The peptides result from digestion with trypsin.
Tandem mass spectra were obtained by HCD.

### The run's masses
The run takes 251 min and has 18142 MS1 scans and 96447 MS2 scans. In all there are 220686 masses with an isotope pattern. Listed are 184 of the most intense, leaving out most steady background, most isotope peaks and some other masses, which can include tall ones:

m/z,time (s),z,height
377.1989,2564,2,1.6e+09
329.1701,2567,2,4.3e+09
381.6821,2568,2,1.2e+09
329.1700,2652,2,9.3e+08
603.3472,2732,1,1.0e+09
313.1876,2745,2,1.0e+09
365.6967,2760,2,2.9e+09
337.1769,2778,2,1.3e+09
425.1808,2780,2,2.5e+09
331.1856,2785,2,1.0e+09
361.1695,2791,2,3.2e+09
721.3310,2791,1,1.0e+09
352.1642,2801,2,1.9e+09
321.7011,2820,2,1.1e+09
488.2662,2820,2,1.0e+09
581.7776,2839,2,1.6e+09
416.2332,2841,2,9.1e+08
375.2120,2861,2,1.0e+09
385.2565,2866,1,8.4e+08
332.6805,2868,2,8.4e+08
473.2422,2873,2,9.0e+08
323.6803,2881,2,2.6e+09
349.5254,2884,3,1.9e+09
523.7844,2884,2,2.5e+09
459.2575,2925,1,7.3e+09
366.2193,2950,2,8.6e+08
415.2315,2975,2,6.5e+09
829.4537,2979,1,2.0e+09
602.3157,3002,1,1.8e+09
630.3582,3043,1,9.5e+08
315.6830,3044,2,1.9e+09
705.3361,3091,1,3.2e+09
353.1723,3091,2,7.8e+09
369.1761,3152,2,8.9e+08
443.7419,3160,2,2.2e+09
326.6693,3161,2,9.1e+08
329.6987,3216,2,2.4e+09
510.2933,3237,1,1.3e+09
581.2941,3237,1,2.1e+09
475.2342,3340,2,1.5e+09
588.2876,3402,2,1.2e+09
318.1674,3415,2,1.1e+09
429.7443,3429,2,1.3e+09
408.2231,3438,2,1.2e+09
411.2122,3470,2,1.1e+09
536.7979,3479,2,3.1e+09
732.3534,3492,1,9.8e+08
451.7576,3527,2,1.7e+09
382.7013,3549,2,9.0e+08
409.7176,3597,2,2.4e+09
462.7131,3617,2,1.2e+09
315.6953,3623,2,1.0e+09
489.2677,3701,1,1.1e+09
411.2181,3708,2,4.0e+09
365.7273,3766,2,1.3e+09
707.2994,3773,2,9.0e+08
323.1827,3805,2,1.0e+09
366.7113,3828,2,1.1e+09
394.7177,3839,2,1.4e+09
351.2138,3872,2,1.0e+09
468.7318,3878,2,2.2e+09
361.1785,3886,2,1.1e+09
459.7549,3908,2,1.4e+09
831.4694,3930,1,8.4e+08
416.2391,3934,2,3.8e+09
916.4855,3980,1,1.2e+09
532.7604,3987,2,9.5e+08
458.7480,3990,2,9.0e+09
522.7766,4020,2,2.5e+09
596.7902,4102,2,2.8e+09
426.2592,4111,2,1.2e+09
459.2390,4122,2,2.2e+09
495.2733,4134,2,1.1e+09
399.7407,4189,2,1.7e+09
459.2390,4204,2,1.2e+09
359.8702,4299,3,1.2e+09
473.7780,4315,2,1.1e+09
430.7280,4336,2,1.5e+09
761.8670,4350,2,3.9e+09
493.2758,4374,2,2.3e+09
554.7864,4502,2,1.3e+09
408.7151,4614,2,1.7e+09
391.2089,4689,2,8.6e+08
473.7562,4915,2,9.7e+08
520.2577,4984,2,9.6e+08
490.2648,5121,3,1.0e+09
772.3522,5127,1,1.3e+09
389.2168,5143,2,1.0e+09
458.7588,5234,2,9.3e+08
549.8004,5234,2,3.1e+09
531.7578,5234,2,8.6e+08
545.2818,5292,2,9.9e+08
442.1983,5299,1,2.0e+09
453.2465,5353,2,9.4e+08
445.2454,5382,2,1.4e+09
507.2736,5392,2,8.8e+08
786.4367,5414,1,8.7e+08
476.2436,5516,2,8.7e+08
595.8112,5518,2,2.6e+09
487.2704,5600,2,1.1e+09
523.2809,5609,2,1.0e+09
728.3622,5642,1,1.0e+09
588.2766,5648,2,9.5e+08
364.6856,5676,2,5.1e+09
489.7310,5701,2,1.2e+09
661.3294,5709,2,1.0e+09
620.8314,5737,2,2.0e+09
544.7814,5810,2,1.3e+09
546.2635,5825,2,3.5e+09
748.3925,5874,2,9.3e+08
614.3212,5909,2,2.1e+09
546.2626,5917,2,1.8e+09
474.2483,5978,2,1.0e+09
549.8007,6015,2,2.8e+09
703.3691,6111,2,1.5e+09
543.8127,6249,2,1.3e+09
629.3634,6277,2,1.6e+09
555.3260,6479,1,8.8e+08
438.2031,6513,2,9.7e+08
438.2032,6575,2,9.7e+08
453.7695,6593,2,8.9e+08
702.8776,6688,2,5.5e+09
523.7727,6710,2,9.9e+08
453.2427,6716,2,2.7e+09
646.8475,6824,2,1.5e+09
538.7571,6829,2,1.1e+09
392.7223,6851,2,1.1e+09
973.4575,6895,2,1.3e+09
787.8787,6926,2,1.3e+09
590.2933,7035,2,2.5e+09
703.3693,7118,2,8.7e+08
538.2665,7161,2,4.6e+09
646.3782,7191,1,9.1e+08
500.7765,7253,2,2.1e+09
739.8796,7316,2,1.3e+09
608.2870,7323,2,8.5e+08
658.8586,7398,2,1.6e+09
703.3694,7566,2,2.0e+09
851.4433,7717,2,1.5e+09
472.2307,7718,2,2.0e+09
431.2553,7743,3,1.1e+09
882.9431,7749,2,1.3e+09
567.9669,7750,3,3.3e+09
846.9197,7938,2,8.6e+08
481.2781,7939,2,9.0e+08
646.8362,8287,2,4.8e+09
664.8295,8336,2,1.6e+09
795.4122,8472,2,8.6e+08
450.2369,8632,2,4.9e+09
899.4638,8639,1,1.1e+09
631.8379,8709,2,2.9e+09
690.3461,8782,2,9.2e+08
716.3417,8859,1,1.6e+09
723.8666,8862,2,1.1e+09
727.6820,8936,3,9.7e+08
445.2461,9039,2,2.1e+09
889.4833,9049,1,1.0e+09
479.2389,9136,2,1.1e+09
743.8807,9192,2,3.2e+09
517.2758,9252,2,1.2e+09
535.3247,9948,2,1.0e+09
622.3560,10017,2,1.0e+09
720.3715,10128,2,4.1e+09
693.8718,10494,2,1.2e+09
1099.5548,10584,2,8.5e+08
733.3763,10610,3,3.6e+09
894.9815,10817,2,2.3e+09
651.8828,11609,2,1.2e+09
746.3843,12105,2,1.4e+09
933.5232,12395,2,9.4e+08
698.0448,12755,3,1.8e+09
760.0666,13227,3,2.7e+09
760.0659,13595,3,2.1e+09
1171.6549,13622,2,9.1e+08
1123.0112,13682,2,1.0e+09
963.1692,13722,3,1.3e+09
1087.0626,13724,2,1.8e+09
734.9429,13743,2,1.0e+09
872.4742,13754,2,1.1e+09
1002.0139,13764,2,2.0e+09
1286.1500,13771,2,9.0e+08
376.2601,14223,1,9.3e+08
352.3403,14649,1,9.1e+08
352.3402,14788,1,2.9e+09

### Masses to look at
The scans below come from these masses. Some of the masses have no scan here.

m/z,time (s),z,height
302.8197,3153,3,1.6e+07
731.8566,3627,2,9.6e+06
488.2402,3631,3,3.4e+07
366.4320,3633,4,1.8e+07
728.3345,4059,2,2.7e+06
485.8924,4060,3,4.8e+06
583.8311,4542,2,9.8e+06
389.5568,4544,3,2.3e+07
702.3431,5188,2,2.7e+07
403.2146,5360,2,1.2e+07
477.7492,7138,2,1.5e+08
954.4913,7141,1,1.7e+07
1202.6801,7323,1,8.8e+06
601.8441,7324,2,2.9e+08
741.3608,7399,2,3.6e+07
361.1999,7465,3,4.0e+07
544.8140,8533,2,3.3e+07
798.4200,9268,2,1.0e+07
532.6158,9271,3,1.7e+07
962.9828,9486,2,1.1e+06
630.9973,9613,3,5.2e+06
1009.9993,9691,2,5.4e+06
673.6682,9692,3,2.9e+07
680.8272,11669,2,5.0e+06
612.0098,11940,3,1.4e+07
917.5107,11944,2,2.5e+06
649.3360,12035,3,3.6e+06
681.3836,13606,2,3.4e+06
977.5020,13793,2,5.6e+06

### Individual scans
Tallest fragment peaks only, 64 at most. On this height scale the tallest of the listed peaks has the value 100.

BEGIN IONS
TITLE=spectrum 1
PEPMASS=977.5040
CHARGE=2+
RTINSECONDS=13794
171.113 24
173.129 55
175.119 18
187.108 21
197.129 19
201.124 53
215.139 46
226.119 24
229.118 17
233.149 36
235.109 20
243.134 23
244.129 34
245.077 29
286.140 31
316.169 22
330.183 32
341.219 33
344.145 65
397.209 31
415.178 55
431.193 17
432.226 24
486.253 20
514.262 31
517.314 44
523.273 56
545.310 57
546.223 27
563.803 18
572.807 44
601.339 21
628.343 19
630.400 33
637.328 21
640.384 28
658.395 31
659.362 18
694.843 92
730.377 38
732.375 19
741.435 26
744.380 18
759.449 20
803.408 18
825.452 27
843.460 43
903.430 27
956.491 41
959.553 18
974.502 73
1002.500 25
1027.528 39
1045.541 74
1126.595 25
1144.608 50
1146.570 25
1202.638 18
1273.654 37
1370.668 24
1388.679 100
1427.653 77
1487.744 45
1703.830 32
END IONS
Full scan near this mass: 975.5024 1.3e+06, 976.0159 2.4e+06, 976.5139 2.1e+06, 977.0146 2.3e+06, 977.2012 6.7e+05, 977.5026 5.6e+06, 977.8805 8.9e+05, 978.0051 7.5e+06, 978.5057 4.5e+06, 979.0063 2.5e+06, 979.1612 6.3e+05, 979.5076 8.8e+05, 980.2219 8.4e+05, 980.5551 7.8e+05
Peak labels:
mz,ion
233.149,y2 +IT
243.134,b2 +EI
486.253,b4 +DK
730.377,b6 +PF
843.460,b7 +L
974.502,b8 +M
1045.541,b9 +A
523.273,b9++
1144.608,b10 +V
572.807,b10++
1273.654,b11 +E
637.328,b11++
1388.679,b12 +D
694.843,b12++
1487.744,b13 +V
744.380,b13++
825.452,b7-H2O
956.491,b8-H2O
1027.528,b9-H2O
1126.595,b10-H2O
563.803,b10-H2O++
1370.668,b12-H2O
1703.830,b15-H2O
215.139,a2
171.113,internal-AV
173.129,internal-SI-CO
201.124,internal-SI
229.118,internal-ID
235.109,internal-FS
244.129,internal-DK
245.077,internal-ED
316.169,internal-LMA
344.145,internal-VED
431.193,internal-MAVE
659.362,internal-PFLMAV
Ranked matches:
* EIDKPFLMAVEDVFSIT - 99%

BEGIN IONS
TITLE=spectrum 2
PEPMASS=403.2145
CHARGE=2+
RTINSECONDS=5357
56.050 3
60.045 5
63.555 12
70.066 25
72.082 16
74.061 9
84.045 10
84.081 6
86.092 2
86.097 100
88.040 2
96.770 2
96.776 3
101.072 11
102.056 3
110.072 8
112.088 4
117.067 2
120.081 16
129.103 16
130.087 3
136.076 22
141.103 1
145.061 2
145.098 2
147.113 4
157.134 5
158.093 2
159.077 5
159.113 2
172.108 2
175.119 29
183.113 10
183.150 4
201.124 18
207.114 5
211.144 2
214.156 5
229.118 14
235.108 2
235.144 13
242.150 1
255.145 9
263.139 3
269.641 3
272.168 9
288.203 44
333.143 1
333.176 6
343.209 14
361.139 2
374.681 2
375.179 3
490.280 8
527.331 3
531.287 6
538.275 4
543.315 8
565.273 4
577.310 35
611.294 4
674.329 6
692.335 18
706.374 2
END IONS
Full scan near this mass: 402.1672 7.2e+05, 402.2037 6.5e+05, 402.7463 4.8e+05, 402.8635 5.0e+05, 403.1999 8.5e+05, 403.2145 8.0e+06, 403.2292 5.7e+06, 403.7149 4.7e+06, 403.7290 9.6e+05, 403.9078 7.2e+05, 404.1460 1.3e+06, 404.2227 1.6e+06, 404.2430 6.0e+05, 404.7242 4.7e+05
Peak labels:
mz,ion
175.119,y1 +R
343.209,y3 +AP
490.280,y4 +F
577.310,y5 +S
692.335,y6 +D
229.118,b2 +LD
158.093,y1-NH3
255.145,y2-NH3
674.329,y6-H2O
201.124,a2
207.114,internal-SF-CO
235.108,internal-SF
60.045,Imm-S
70.066,Imm-P
86.097,Imm-L/I
88.040,Imm-D
112.088,Imm-R-NH3
120.081,Imm-F
Ranked matches:
* LDSFAPR - 99%

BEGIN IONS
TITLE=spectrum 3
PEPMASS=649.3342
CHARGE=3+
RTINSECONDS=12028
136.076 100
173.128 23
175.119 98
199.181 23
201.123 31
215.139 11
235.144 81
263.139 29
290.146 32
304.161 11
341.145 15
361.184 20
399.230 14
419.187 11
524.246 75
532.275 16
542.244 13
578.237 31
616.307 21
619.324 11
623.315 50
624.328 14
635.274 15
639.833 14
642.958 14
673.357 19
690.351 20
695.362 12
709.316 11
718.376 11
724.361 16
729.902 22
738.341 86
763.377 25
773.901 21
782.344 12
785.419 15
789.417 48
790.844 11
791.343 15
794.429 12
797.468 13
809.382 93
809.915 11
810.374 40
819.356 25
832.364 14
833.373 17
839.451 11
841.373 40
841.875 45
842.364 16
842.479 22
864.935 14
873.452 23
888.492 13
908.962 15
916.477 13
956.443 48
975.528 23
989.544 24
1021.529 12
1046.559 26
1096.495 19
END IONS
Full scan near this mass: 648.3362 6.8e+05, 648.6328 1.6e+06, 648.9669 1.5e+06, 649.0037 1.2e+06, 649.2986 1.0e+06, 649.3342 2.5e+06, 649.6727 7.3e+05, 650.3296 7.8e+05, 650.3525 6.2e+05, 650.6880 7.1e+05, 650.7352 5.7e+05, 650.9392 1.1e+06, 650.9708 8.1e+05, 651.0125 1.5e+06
Peak labels:
mz,ion
175.119,y1 +R
290.146,y2 +D
361.184,y3 +A
524.246,y4 +Y
623.315,y5 +V
738.341,y6 +D
809.382,y7 +A
956.443,y8 +F
842.479,b8
989.544,b9 +F
199.181,a2
341.145,internal-PGGE
136.076,Imm-Y
Ranked matches:
* LLKPGGEFFFADVYADR with an M+1 precursor - 99%

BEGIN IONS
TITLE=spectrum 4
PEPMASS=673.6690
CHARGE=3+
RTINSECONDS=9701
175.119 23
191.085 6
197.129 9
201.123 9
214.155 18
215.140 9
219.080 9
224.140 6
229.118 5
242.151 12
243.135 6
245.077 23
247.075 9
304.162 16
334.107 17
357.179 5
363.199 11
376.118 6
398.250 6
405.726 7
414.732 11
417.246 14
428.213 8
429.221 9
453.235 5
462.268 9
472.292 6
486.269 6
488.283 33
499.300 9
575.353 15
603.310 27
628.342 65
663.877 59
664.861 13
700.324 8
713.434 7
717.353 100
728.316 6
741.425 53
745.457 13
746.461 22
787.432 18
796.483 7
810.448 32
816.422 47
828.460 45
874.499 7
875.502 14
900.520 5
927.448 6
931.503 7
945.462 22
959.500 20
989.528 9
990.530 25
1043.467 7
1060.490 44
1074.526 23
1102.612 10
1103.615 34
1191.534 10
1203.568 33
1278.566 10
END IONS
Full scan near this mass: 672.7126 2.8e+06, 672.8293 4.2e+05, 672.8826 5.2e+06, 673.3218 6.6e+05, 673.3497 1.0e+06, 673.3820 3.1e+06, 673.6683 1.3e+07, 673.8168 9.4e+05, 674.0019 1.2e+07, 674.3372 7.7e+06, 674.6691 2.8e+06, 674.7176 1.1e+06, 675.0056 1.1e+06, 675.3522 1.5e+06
Peak labels:
mz,ion
175.119,y1 +R
816.422,y7
945.462,y8 +E
1060.490,y9 +D
1191.534,y10 +M
1278.566,y11 +S
398.250,b3 +R[Methyl]NL
499.300,b4 +T
628.342,b5 +E
741.425,b6 +I
828.460,b7 +S
414.732,b7++
959.500,b8 +M
1074.526,b9 +D
1203.568,b10 +E
927.448,y8-H2O
1043.467,y9-NH3
810.448,b7-H2O
405.726,b7-H2O++
713.434,a6
931.503,a8
191.085,internal-SM-CO
197.129,internal-LT-H2O
201.123,internal-IS
215.140,internal-LT
219.080,internal-SM
229.118,internal-ID
243.135,internal-EI
245.077,internal-DE
247.075,internal-MD
334.107,internal-SMD
357.179,internal-EIN
376.118,internal-MDE
Ranked matches:
* R[Methyl]NLTEISMDEINDAIDR - 85%

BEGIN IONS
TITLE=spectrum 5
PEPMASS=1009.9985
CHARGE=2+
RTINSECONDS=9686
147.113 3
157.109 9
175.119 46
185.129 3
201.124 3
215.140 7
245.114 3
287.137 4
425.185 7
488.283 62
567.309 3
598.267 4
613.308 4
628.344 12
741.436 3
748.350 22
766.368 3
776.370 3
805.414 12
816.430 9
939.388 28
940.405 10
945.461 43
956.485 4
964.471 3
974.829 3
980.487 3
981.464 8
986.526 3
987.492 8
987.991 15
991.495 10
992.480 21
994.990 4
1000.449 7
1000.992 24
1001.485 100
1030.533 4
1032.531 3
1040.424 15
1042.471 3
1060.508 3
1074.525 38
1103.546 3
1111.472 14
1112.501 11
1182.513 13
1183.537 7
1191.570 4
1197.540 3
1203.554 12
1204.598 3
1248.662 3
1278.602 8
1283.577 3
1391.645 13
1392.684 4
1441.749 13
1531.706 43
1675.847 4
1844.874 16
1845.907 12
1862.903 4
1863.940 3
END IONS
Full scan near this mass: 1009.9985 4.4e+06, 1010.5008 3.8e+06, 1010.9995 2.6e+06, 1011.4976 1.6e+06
Peak labels:
mz,ion
175.119,y1 +R
816.430,y7
945.461,y8 +E
1060.508,y9 +D
1391.645,y12 +ISM
1862.903,y16
628.344,b5
741.436,b6 +I
1074.525,b9 +SMD
1203.554,b10 +E
1844.874,b16
157.109,y1-H2O
1042.471,y9-H2O
1000.992,precursor-H2O++
1001.485,precursor-NH3++
185.129,internal-AI
201.124,internal-IS
215.140,internal-LT
245.114,internal-TE[Methyl]
Ranked matches:
* RNLTE[Methyl]ISMDEINDAIDR - 35%

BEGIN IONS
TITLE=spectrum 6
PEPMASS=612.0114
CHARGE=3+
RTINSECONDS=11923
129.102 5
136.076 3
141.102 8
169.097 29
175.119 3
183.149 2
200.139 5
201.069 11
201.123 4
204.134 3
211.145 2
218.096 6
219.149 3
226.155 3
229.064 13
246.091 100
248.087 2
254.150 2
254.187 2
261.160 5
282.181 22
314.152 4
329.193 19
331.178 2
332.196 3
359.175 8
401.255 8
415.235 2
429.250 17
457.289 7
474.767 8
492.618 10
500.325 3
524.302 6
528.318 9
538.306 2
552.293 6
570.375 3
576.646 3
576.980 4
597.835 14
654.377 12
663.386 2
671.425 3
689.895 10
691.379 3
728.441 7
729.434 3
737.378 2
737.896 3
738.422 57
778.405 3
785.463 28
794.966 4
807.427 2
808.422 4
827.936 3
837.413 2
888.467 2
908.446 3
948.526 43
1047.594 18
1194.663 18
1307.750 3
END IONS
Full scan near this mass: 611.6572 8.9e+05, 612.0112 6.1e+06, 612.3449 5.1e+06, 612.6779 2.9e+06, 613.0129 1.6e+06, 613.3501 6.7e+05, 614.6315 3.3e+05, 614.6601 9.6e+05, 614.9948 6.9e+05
Peak labels:
mz,ion
175.119,y1 +R
329.193,y3 +PG
457.289,y4 +K
570.375,y5 +I
671.425,y6 +T
728.441,y7 +G
785.463,y8 +G
948.526,y9 +Y
474.767,y9++
1047.594,y10 +V
524.302,y10++
1194.663,y11 +F
597.835,y11++
1307.750,y12 +I
654.377,y12++
689.895,y13++ +A
738.422,y14++ +P
492.618,y14+++
794.966,y15++ +I
246.091,b2 +MN
359.175,b3 +I
229.064,b2-NH3
218.096,a2
331.178,a3
141.102,internal-PA-CO
169.097,internal-PA
183.149,internal-IP-CO
211.145,internal-IP
226.155,internal-KP
261.160,internal-IF
282.181,internal-IPA
332.196,internal-AIF
429.250,internal-PAIF
528.318,internal-PAIFV
691.379,internal-PAIFVY
136.076,Imm-Y
Ranked matches:
* MNIPAIFVYGGTIKPGR - 90%

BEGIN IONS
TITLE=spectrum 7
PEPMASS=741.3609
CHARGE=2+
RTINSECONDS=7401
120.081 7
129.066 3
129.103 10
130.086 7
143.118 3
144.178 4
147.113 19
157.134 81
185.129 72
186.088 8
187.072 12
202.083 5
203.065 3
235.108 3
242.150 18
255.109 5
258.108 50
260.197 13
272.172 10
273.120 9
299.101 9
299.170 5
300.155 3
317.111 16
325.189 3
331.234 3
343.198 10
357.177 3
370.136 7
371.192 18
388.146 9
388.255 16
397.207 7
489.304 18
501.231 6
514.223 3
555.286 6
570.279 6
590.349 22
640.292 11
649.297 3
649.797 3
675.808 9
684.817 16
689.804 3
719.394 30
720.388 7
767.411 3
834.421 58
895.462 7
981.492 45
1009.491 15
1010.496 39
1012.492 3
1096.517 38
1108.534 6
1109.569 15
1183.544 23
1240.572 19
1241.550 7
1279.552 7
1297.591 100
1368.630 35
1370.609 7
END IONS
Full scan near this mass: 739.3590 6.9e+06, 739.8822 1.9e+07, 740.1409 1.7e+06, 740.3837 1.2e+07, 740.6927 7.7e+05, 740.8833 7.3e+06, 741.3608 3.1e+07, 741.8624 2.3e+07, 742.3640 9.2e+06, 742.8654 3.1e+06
Peak labels: nothing assigned
Ranked matches: no confident match

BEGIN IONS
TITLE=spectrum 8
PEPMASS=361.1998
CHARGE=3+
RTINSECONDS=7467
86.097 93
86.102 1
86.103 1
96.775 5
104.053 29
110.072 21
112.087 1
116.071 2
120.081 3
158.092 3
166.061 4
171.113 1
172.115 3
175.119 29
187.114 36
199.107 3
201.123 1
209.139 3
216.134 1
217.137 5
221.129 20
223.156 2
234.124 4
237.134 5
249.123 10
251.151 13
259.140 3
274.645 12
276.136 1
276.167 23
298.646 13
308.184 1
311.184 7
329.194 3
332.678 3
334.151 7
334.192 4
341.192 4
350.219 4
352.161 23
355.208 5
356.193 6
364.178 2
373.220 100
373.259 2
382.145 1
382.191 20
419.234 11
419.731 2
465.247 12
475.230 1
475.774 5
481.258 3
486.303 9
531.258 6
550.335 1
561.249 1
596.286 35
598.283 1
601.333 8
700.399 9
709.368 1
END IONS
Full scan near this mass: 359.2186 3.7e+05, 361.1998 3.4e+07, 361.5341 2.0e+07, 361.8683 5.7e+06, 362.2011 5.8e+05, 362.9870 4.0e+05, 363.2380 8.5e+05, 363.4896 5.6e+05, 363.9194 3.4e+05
Peak labels: nothing assigned
Ranked matches: no confident match

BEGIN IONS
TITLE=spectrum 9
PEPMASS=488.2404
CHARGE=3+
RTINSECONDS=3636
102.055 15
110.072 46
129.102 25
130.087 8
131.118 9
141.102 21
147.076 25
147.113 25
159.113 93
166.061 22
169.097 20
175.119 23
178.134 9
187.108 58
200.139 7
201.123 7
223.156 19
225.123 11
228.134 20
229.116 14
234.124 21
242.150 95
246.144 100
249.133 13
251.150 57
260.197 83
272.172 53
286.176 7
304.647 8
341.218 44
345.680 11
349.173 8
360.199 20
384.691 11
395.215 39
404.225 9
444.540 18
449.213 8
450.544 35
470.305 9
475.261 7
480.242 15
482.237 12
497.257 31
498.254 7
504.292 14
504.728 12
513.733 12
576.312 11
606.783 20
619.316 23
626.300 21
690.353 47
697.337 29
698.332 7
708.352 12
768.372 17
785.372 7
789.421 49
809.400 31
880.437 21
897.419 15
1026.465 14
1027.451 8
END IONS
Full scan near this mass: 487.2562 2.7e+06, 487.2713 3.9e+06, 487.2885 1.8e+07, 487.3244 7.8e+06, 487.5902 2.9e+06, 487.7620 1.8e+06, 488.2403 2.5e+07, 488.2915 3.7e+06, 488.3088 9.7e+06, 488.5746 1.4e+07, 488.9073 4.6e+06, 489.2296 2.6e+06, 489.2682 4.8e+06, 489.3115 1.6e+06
Peak labels:
mz,ion
175.119,y1 +R
360.199,y3 +NA
497.257,y4 +H
249.133,y4++
626.300,y5 +E
697.337,y6 +A
349.173,y6++
768.372,y7 +A
384.691,y7++
897.419,y8 +E
449.213,y8++
1026.465,y9 +E
513.733,y9++
606.783,y11++ +SV
450.544,y12+++ +H
251.150,b2 +LH
304.647,y5-H2O++
504.728,y9-H2O++
223.156,a2
482.237,precursor-H2O+++
102.055,Imm-E
110.072,Imm-H
Ranked matches:
* LHSVEEAAEHNAR - 99%

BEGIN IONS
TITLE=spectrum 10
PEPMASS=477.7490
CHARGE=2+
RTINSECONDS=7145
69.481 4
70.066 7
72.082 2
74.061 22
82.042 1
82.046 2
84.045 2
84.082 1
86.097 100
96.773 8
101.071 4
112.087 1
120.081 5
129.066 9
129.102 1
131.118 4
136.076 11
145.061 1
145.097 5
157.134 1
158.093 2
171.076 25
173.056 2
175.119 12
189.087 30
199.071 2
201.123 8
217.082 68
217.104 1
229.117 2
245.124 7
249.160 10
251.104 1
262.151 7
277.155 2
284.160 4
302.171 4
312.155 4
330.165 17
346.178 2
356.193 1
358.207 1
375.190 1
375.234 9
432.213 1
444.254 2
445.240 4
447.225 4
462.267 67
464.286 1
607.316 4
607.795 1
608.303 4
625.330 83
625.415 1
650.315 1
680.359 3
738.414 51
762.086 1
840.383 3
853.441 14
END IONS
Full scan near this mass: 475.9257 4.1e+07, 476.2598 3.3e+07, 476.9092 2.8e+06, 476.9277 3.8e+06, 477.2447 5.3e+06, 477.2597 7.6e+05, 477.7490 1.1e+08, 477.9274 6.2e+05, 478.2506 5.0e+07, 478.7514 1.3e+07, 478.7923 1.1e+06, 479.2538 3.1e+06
Peak labels:
mz,ion
175.119,y1 +R
262.151,y2 +S
375.234,y3 +L
462.267,y4 +S
625.330,y5 +Y
738.414,y6 +L
853.441,y7 +D
217.082,b2 +TD
330.165,b3 +L
158.093,y1-NH3
245.124,y2-NH3
358.207,y3-NH3
444.254,y4-H2O
445.240,y4-NH3
607.316,y5-H2O
608.303,y5-NH3
199.071,b2-H2O
312.155,b3-H2O
74.061,a1
189.087,a2
302.171,a3
201.123,internal-SL
229.117,internal-DL
249.160,internal-LY-CO
251.104,internal-YS
277.155,internal-LY
86.097,Imm-L/I
112.087,Imm-R-NH3
136.076,Imm-Y
Ranked matches:
* TDLYSLSR - 99%

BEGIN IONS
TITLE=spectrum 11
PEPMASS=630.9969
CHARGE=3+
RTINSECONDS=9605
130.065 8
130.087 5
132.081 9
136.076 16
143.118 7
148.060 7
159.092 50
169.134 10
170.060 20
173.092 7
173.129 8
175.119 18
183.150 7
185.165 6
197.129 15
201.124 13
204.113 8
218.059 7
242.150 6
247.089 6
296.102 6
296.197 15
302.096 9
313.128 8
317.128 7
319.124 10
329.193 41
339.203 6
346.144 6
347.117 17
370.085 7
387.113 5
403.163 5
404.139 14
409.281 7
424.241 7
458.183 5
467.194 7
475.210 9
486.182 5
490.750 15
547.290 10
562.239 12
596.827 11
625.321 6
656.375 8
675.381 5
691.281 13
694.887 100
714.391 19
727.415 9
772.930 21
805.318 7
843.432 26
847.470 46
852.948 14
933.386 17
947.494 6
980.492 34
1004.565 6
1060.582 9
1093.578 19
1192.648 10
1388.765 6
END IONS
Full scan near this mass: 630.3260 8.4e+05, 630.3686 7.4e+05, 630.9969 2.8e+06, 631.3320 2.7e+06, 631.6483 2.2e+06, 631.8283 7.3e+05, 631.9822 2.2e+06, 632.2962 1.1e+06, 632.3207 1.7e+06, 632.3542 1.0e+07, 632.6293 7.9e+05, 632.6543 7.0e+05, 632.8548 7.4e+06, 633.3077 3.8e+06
Peak labels: nothing assigned
Ranked matches: unassigned

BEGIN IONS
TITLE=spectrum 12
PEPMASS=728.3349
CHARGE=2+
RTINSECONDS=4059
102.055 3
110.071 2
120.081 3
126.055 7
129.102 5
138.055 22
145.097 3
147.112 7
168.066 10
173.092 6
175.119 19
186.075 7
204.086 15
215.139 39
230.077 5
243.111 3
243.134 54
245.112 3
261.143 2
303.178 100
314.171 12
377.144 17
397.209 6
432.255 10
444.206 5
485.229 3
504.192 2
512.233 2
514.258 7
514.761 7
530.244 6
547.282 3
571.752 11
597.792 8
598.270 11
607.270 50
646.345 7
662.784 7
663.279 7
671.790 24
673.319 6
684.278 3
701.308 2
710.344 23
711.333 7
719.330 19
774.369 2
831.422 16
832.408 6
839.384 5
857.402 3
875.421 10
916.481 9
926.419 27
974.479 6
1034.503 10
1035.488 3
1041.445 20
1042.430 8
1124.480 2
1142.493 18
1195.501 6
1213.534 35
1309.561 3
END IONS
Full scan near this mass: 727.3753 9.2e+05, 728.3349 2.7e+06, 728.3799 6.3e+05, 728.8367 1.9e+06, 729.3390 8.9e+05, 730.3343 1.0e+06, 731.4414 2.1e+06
Peak labels:
mz,ion
147.112,y1 +K
432.255,y3 +RE
547.282,y4 +D
710.344,y5 +Y
839.384,y6 +E
926.419,y7 +S
1041.445,y8 +D
1142.493,y9 +T
571.752,y9++
1213.534,y10 +A
607.270,y10++
671.790,y11++ +E
243.134,b2 +LE
314.171,b3 +A
530.244,b5 +TD
1309.561,b11
129.102,y1-H2O
1124.480,y9-H2O
662.784,y11-H2O++
663.279,y11-NH3++
397.209,b4-H2O
512.233,b5-H2O
215.139,a2
719.330,precursor-H2O++
145.097,internal-AT-CO
173.092,internal-AT
102.055,Imm-E
Ranked matches:
* LEATDSEYDREK - 99%

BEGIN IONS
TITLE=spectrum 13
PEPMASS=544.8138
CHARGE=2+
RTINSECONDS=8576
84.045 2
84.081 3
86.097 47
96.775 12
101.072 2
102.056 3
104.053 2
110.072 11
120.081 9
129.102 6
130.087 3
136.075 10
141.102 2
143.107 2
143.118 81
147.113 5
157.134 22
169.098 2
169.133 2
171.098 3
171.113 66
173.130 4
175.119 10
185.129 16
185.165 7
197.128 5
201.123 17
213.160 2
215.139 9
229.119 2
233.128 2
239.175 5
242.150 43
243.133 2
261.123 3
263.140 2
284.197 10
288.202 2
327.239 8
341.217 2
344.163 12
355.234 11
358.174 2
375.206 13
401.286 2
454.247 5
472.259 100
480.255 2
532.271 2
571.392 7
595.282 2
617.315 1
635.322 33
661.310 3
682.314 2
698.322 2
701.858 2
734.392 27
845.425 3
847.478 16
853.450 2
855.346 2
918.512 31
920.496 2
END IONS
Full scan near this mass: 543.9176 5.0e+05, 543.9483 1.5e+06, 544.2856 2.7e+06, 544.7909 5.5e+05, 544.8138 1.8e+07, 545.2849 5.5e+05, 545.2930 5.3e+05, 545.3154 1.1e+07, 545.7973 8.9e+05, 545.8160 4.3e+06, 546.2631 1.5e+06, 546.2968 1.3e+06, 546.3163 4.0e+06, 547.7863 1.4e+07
Peak labels:
mz,ion
147.113,y1 +K
375.206,y3 +PM
472.259,y4 +P
635.322,y5 +Y
734.392,y6 +V
847.478,y7 +L
918.512,y8 +A
171.113,b2 +AV
242.150,b3 +A
355.234,b4 +L
129.102,y1-H2O
130.087,y1-NH3
454.247,y4-H2O
143.118,a2
327.239,a4
157.134,internal-AL-CO
185.129,internal-AL
185.165,internal-LV-CO
213.160,internal-LV
233.128,internal-YP-CO
261.123,internal-YP
263.140,internal-VY
284.197,internal-VAL
358.174,internal-YPP
84.081,Imm-K-NH3
86.097,Imm-L/I
104.053,Imm-M
136.075,Imm-Y
Ranked matches:
* AVALVYPPMK - 99%

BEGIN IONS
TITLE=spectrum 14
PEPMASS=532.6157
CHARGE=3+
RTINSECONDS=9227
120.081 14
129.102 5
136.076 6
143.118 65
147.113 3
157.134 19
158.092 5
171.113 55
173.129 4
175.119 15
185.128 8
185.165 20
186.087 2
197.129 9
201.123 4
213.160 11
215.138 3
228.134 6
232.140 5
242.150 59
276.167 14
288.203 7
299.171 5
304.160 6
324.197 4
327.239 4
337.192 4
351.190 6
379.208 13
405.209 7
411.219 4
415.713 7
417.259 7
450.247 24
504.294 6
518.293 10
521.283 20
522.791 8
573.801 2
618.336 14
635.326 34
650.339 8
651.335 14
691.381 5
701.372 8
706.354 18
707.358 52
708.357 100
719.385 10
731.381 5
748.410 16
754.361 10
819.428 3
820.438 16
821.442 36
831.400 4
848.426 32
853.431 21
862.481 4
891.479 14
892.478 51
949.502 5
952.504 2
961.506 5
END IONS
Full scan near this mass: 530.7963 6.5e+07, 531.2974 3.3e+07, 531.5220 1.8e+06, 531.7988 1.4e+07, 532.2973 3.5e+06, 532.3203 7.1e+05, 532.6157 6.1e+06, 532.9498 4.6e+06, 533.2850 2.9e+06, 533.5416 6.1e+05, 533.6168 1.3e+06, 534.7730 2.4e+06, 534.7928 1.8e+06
Peak labels:
mz,ion
175.119,y1 +R
232.140,y2 +G
379.208,y3 +F
450.247,y4 +A
521.283,y5 +A
635.326,y6 +N
748.410,y7 +L
417.259,b3 +RFL
504.294,b4 +S
618.336,b5 +N
719.385,b6 +T
848.426,b7 +E
961.506,b8 +L
573.801,b10++ +NA
158.092,y1-NH3
731.381,y7-NH3
701.372,b6-H2O
351.190,b6-H2O++
831.400,b7-NH3
415.713,b7-H2O++
299.171,internal-LNA
120.081,Imm-F
Ranked matches:
* RFLSNTELNAAFGR - 99%

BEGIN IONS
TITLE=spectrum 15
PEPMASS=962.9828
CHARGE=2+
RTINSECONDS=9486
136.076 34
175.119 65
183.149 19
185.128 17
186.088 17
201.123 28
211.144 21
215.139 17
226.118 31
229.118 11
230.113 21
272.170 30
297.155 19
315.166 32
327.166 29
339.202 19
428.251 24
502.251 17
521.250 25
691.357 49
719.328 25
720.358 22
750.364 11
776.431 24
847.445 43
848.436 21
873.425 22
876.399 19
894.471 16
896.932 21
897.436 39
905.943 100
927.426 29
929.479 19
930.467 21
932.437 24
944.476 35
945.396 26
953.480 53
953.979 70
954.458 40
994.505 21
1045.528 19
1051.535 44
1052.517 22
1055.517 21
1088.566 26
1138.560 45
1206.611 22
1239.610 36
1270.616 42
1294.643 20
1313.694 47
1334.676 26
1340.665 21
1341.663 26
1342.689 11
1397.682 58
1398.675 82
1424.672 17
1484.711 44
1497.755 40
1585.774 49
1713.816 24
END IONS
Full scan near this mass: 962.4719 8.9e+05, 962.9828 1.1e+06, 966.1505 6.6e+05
Peak labels:
mz,ion
175.119,y1 +R
521.250,y4 +SVC[Carbamidomethyl]
691.357,y6 +GL
847.445,y8 +GV
994.505,y9 +F
1051.535,y10 +G
1138.560,y11 +S
1239.610,y12 +T
1340.665,y13 +T
1397.682,y14 +G
1484.711,y15 +S
1585.774,y16 +T
1713.816,y17 +Q
905.943,y18++ +P
211.144,b2 +LP
339.202,b3 +Q
873.425,b9
930.467,b10 +G
896.932,y18-H2O++
897.436,y18-NH3++
183.149,a2
953.480,precursor-H2O++
953.979,precursor-NH3++
201.123,internal-LS
226.118,internal-PQ
230.113,internal-QT
327.166,internal-PQT
1341.663,y13 M+1
1398.675,y14 M+1
Ranked matches:
* LPQTSGTTSGFGVGLSVC[Carbamidomethyl]R with an M+1 precursor - 99%

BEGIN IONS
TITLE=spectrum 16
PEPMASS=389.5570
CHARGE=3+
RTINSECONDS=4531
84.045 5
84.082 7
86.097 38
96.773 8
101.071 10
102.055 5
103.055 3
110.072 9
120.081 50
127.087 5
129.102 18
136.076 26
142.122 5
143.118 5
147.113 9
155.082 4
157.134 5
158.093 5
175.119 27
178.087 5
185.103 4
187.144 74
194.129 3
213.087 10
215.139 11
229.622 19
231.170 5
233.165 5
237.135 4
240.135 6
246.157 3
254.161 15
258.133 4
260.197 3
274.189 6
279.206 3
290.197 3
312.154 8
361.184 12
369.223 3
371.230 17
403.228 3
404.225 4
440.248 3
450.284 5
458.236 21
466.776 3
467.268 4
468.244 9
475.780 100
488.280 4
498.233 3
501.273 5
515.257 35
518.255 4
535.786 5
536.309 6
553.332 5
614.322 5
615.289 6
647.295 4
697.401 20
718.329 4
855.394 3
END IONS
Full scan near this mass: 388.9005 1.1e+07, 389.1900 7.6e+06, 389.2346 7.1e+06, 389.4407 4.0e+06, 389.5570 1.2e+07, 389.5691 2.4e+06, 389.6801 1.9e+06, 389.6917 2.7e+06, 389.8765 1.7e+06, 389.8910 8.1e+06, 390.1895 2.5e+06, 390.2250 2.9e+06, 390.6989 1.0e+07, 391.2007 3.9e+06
Peak labels:
mz,ion
175.119,y1 +R
361.184,y3 +GE
458.236,y4 +P
229.622,y4++
515.257,y5 +G
258.133,y5++
614.322,y6 +V
553.332,b5
158.093,y1-NH3
498.233,y5-NH3
536.309,b5-NH3
312.154,internal-PDV
440.248,internal-KPDV
468.244,internal-PDVVG
84.045,Imm-E-H2O
84.082,Imm-K-NH3
86.097,Imm-L/I
102.055,Imm-E
Ranked matches:
* LKPDVVGPGER - 99%

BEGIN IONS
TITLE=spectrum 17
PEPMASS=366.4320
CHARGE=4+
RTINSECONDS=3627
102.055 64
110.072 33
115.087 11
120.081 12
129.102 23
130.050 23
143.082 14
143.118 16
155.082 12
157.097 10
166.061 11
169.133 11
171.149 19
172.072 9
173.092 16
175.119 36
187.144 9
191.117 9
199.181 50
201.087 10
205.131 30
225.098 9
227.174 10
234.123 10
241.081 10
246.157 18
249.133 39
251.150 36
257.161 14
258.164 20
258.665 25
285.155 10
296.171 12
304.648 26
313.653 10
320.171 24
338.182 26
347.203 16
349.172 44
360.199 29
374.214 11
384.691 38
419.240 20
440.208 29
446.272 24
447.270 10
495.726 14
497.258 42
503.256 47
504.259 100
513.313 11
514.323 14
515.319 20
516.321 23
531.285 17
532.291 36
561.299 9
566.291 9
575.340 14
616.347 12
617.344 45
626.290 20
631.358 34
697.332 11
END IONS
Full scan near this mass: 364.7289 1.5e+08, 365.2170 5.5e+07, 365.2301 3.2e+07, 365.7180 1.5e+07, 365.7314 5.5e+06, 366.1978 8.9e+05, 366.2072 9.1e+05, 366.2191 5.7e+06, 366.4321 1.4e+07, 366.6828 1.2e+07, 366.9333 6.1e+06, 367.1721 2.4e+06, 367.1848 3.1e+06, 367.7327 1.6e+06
Same neutral mass as scan 9, at another charge and at about the same time. Recurring here: scan 9's b2, y1, y3, y4, y4++, y6, y6++ and y7++.
Peak labels:
mz,ion
175.119,y1 +R
246.157,y2 +A
360.199,y3 +N
497.258,y4 +H
249.133,y4++
313.653,y5++ +E
697.332,y6 +A
349.172,y6++
384.691,y7++ +A
251.150,b2 +LH
338.182,b3 +S
566.291,b5 +VE
304.648,y5-H2O++
440.208,y8-H2O++
320.171,b3-H2O
419.240,b4-H2O
102.055,Imm-E
110.072,Imm-H
Ranked matches:
* LHSVEEAAEHNAR - 99%

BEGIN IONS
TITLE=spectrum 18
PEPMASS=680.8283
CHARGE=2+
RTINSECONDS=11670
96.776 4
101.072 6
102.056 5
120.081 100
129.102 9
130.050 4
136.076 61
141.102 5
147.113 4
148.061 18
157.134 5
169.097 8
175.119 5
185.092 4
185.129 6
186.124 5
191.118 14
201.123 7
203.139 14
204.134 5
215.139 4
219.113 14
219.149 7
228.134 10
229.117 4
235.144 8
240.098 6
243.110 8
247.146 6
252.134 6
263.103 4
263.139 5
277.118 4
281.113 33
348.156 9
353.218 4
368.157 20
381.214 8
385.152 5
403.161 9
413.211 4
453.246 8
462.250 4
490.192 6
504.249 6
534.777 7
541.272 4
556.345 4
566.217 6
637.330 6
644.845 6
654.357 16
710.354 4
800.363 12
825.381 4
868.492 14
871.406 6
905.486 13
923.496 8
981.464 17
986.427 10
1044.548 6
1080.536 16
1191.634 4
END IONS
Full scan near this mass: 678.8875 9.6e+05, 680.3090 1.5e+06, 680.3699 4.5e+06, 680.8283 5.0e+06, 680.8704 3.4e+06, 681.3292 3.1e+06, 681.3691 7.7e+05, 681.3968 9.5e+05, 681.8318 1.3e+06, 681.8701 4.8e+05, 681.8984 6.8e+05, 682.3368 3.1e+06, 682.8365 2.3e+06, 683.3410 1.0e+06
Peak labels:
mz,ion
281.113,y2 +FD
186.124,b2 +GK
710.354,b6
825.381,b7 +D
981.464,b9 +GV
1080.536,b10 +V
263.103,y2-H2O
169.097,b2-NH3
102.056,Imm-E
120.081,Imm-F
Ranked matches:
* GKETFFDGVVFD - 75%

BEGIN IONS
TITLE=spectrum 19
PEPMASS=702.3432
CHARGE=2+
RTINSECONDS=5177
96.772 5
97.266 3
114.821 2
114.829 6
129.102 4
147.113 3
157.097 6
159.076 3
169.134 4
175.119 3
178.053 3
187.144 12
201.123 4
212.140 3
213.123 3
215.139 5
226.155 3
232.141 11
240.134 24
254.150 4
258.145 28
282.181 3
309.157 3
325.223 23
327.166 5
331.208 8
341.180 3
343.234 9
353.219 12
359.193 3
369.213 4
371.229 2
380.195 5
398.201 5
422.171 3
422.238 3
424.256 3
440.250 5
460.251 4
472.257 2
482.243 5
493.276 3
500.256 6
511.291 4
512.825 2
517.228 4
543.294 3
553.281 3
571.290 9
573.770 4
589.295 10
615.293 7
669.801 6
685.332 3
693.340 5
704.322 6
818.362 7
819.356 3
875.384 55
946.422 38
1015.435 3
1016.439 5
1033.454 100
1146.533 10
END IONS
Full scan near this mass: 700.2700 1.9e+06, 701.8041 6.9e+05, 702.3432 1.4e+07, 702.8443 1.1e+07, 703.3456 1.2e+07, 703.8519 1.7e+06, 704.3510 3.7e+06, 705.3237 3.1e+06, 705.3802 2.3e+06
Peak labels:
mz,ion
175.119,y1 +R
232.141,y2 +G
331.208,y3 +V
460.251,y4 +E
589.295,y5 +E
704.322,y6 +D
818.362,y7 +N
875.384,y8 +G
946.422,y9 +A
1033.454,y10 +S
517.228,y10++
1146.533,y11 +I
573.770,y11++
157.097,b2 +VG
258.145,b3 +T
371.229,b4 +I
1015.435,y10-H2O
615.293,y12-H2O++
240.134,b3-H2O
353.219,b4-H2O
440.250,b5-H2O
511.291,b6-H2O
129.102,a2
343.234,a4
693.340,precursor-H2O++
159.076,internal-GT
187.144,internal-TI-CO
201.123,internal-IS
215.139,internal-TI
359.193,internal-GTIS
Ranked matches:
* VGTISAGNDEEVGR - 99%

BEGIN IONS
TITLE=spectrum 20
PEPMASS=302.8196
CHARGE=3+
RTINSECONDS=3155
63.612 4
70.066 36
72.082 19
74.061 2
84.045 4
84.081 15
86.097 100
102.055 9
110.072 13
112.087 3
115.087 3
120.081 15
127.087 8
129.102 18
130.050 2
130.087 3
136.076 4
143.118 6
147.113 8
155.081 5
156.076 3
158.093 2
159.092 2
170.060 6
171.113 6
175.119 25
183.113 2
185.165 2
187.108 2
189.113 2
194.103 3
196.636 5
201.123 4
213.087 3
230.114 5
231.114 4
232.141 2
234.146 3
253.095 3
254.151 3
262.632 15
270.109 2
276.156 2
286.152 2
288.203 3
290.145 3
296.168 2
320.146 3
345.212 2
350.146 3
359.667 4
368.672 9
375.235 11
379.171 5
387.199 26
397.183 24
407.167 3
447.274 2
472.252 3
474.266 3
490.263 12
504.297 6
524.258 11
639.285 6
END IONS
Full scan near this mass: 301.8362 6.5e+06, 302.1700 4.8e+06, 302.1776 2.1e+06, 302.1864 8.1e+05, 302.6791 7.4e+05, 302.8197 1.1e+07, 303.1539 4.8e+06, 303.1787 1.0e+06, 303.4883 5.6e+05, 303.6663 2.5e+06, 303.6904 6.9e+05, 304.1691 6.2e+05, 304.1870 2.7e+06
Peak labels:
mz,ion
175.119,y1 +R
290.145,y2 +D
387.199,y3 +P
194.103,y3++
524.258,y4 +H
262.632,y4++
639.285,y5 +D
320.146,y5++
368.672,y6++ +P
397.183,y7++ +G
171.113,b2 +LG
158.093,y1-NH3
359.667,y6-H2O++
143.118,a2
127.087,internal-GP-CO
155.081,internal-GP
213.087,internal-PD
253.095,internal-DH
270.109,internal-GPD
350.146,internal-PDH
407.167,internal-GPDH
70.066,Imm-P
86.097,Imm-L/I
110.072,Imm-H
112.087,Imm-R-NH3
Ranked matches:
* LGPDHPDR - 99%

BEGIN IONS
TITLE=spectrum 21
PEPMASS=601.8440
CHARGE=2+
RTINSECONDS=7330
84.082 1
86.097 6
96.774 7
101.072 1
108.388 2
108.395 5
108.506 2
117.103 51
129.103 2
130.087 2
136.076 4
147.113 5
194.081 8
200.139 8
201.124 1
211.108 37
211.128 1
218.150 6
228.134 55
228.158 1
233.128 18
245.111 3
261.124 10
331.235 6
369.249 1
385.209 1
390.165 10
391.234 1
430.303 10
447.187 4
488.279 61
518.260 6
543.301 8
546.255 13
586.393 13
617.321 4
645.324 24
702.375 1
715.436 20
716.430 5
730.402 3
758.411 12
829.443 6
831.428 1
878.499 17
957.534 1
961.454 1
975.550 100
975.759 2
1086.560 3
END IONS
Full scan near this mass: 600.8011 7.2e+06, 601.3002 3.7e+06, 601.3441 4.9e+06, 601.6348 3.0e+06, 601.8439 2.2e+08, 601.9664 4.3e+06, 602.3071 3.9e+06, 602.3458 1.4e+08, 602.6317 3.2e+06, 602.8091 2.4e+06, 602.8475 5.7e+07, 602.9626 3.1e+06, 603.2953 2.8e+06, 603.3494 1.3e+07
Peak labels:
mz,ion
147.113,y1 +K
218.150,y2 +A
331.235,y3 +I
430.303,y4 +V
586.393,y6 +GV
715.436,y7 +E
878.499,y8 +Y
975.550,y9 +P
488.279,y9++
228.134,b2 +VQ
129.103,y1-H2O
130.087,y1-NH3
201.124,y2-NH3
957.534,y9-H2O
543.301,y10-H2O++
211.108,b2-NH3
200.139,a2
233.128,internal-PY-CO
261.124,internal-PY
369.249,internal-GVVI
385.209,internal-EGVV
390.165,internal-PYE
447.187,internal-PYEG
546.255,internal-PYEGV
645.324,internal-PYEGVV
84.082,Imm-K-NH3
86.097,Imm-L/I
101.072,Imm-Q
136.076,Imm-Y
Ranked matches:
* VQPYEGVVIAK - 99%

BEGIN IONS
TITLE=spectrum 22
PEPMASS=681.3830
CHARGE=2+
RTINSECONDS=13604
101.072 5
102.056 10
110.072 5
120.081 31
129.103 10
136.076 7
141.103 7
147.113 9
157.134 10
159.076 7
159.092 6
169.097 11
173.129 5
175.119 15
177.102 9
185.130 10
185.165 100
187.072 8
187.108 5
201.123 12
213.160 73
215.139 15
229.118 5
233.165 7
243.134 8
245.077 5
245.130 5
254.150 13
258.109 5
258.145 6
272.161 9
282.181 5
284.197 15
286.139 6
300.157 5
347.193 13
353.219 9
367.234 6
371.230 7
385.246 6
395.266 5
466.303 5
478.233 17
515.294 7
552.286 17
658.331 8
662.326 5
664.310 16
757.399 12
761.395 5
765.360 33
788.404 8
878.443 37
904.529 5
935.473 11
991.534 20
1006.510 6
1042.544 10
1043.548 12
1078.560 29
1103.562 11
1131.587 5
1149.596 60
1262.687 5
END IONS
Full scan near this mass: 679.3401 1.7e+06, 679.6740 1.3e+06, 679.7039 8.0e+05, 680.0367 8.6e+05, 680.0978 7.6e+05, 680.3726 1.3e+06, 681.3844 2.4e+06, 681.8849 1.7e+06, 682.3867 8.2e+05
Peak labels:
mz,ion
147.113,y1 +K
347.193,y3 +AE
478.233,y4 +M
664.310,y5 +W
765.360,y6 +T
878.443,y7 +L
991.534,y8 +L
1078.560,y9 +S
1149.596,y10 +A
1262.687,y11 +L
213.160,b2 +VL
284.197,b3 +A
371.230,b4 +S
129.103,y1-H2O
258.145,y2-H2O
1131.587,y10-H2O
353.219,b4-H2O
466.303,b5-H2O
185.165,a2
157.134,internal-LA-CO
159.076,internal-AS
173.129,internal-SL-CO
185.130,internal-LA
201.123,internal-SL
215.139,internal-LT
254.150,internal-LAS-H2O
272.161,internal-LAS
385.246,internal-LASL
102.056,Imm-E
159.092,Imm-W
Ranked matches:
* VLASLLTWMAEK - 99%

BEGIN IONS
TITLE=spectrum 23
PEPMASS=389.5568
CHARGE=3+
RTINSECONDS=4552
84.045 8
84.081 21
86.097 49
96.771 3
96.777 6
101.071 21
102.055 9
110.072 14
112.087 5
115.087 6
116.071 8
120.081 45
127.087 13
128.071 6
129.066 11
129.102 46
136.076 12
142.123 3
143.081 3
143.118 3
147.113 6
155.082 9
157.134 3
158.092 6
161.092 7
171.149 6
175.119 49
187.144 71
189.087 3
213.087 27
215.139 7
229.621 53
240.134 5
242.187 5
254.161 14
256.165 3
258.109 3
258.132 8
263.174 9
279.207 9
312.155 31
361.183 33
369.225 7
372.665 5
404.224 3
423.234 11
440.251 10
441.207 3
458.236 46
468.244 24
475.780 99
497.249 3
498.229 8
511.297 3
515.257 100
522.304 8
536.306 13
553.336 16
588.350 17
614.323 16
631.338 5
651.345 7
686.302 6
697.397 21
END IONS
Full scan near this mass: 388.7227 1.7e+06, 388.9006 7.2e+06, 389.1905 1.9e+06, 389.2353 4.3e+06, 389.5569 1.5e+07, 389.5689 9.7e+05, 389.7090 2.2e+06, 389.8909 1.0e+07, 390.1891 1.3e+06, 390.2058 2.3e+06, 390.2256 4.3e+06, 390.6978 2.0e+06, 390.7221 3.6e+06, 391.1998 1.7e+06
The same precursor as scan 16 and at about the same time. Shared peaks include scan 16's b5, y1, y3, y4, y4++, y5, y5++ and y6.
Peak labels:
mz,ion
175.119,y1 +R
361.183,y3 +GE
458.236,y4 +P
229.621,y4++
515.257,y5 +G
258.132,y5++
614.323,y6 +V
242.187,b2 +LK
553.336,b5 +PDV
158.092,y1-NH3
441.207,y4-NH3
497.249,y5-H2O
498.229,y5-NH3
536.306,b5-NH3
256.165,internal-VVG
312.155,internal-PDV
440.251,internal-KPDV
468.244,internal-PDVVG
84.045,Imm-E-H2O
84.081,Imm-K-NH3
86.097,Imm-L/I
102.055,Imm-E
112.087,Imm-R-NH3
Ranked matches:
* LKPDVVGPGER - 98%

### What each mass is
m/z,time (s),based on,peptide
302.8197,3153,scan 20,LGPDHPDR
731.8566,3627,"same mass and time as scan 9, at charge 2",LHSVEEAAEHNAR
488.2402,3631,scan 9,LHSVEEAAEHNAR
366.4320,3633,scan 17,LHSVEEAAEHNAR
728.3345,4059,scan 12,LEATDSEYDREK
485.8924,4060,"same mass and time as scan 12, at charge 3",LEATDSEYDREK
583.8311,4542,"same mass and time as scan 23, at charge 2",LKPDVVGPGER
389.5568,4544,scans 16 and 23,LKPDVVGPGER
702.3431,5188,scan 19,VGTISAGNDEEVGR
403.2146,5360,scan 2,LDSFAPR
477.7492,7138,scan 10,TDLYSLSR
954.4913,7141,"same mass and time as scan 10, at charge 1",TDLYSLSR
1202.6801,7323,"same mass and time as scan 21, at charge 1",VQPYEGVVIAK
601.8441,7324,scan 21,VQPYEGVVIAK
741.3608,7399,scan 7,no label
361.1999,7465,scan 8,no label
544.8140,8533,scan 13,AVALVYPPMK
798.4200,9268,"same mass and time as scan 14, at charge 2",RFLSNTELNAAFGR
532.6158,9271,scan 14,RFLSNTELNAAFGR
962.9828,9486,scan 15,LPQTSGTTSGFGVGLSVC[Carbamidomethyl]R with an M+1 precursor
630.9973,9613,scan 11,no label
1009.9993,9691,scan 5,RNLTE[Methyl]ISMDEINDAIDR (only a guess)
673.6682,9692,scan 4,R[Methyl]NLTEISMDEINDAIDR
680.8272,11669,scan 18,GKETFFDGVVFD (uncertain)
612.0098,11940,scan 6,MNIPAIFVYGGTIKPGR
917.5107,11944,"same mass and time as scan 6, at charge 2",MNIPAIFVYGGTIKPGR
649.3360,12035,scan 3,LLKPGGEFFFADVYADR with an M+1 precursor
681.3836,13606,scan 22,VLASLLTWMAEK
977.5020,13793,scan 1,EIDKPFLMAVEDVFSIT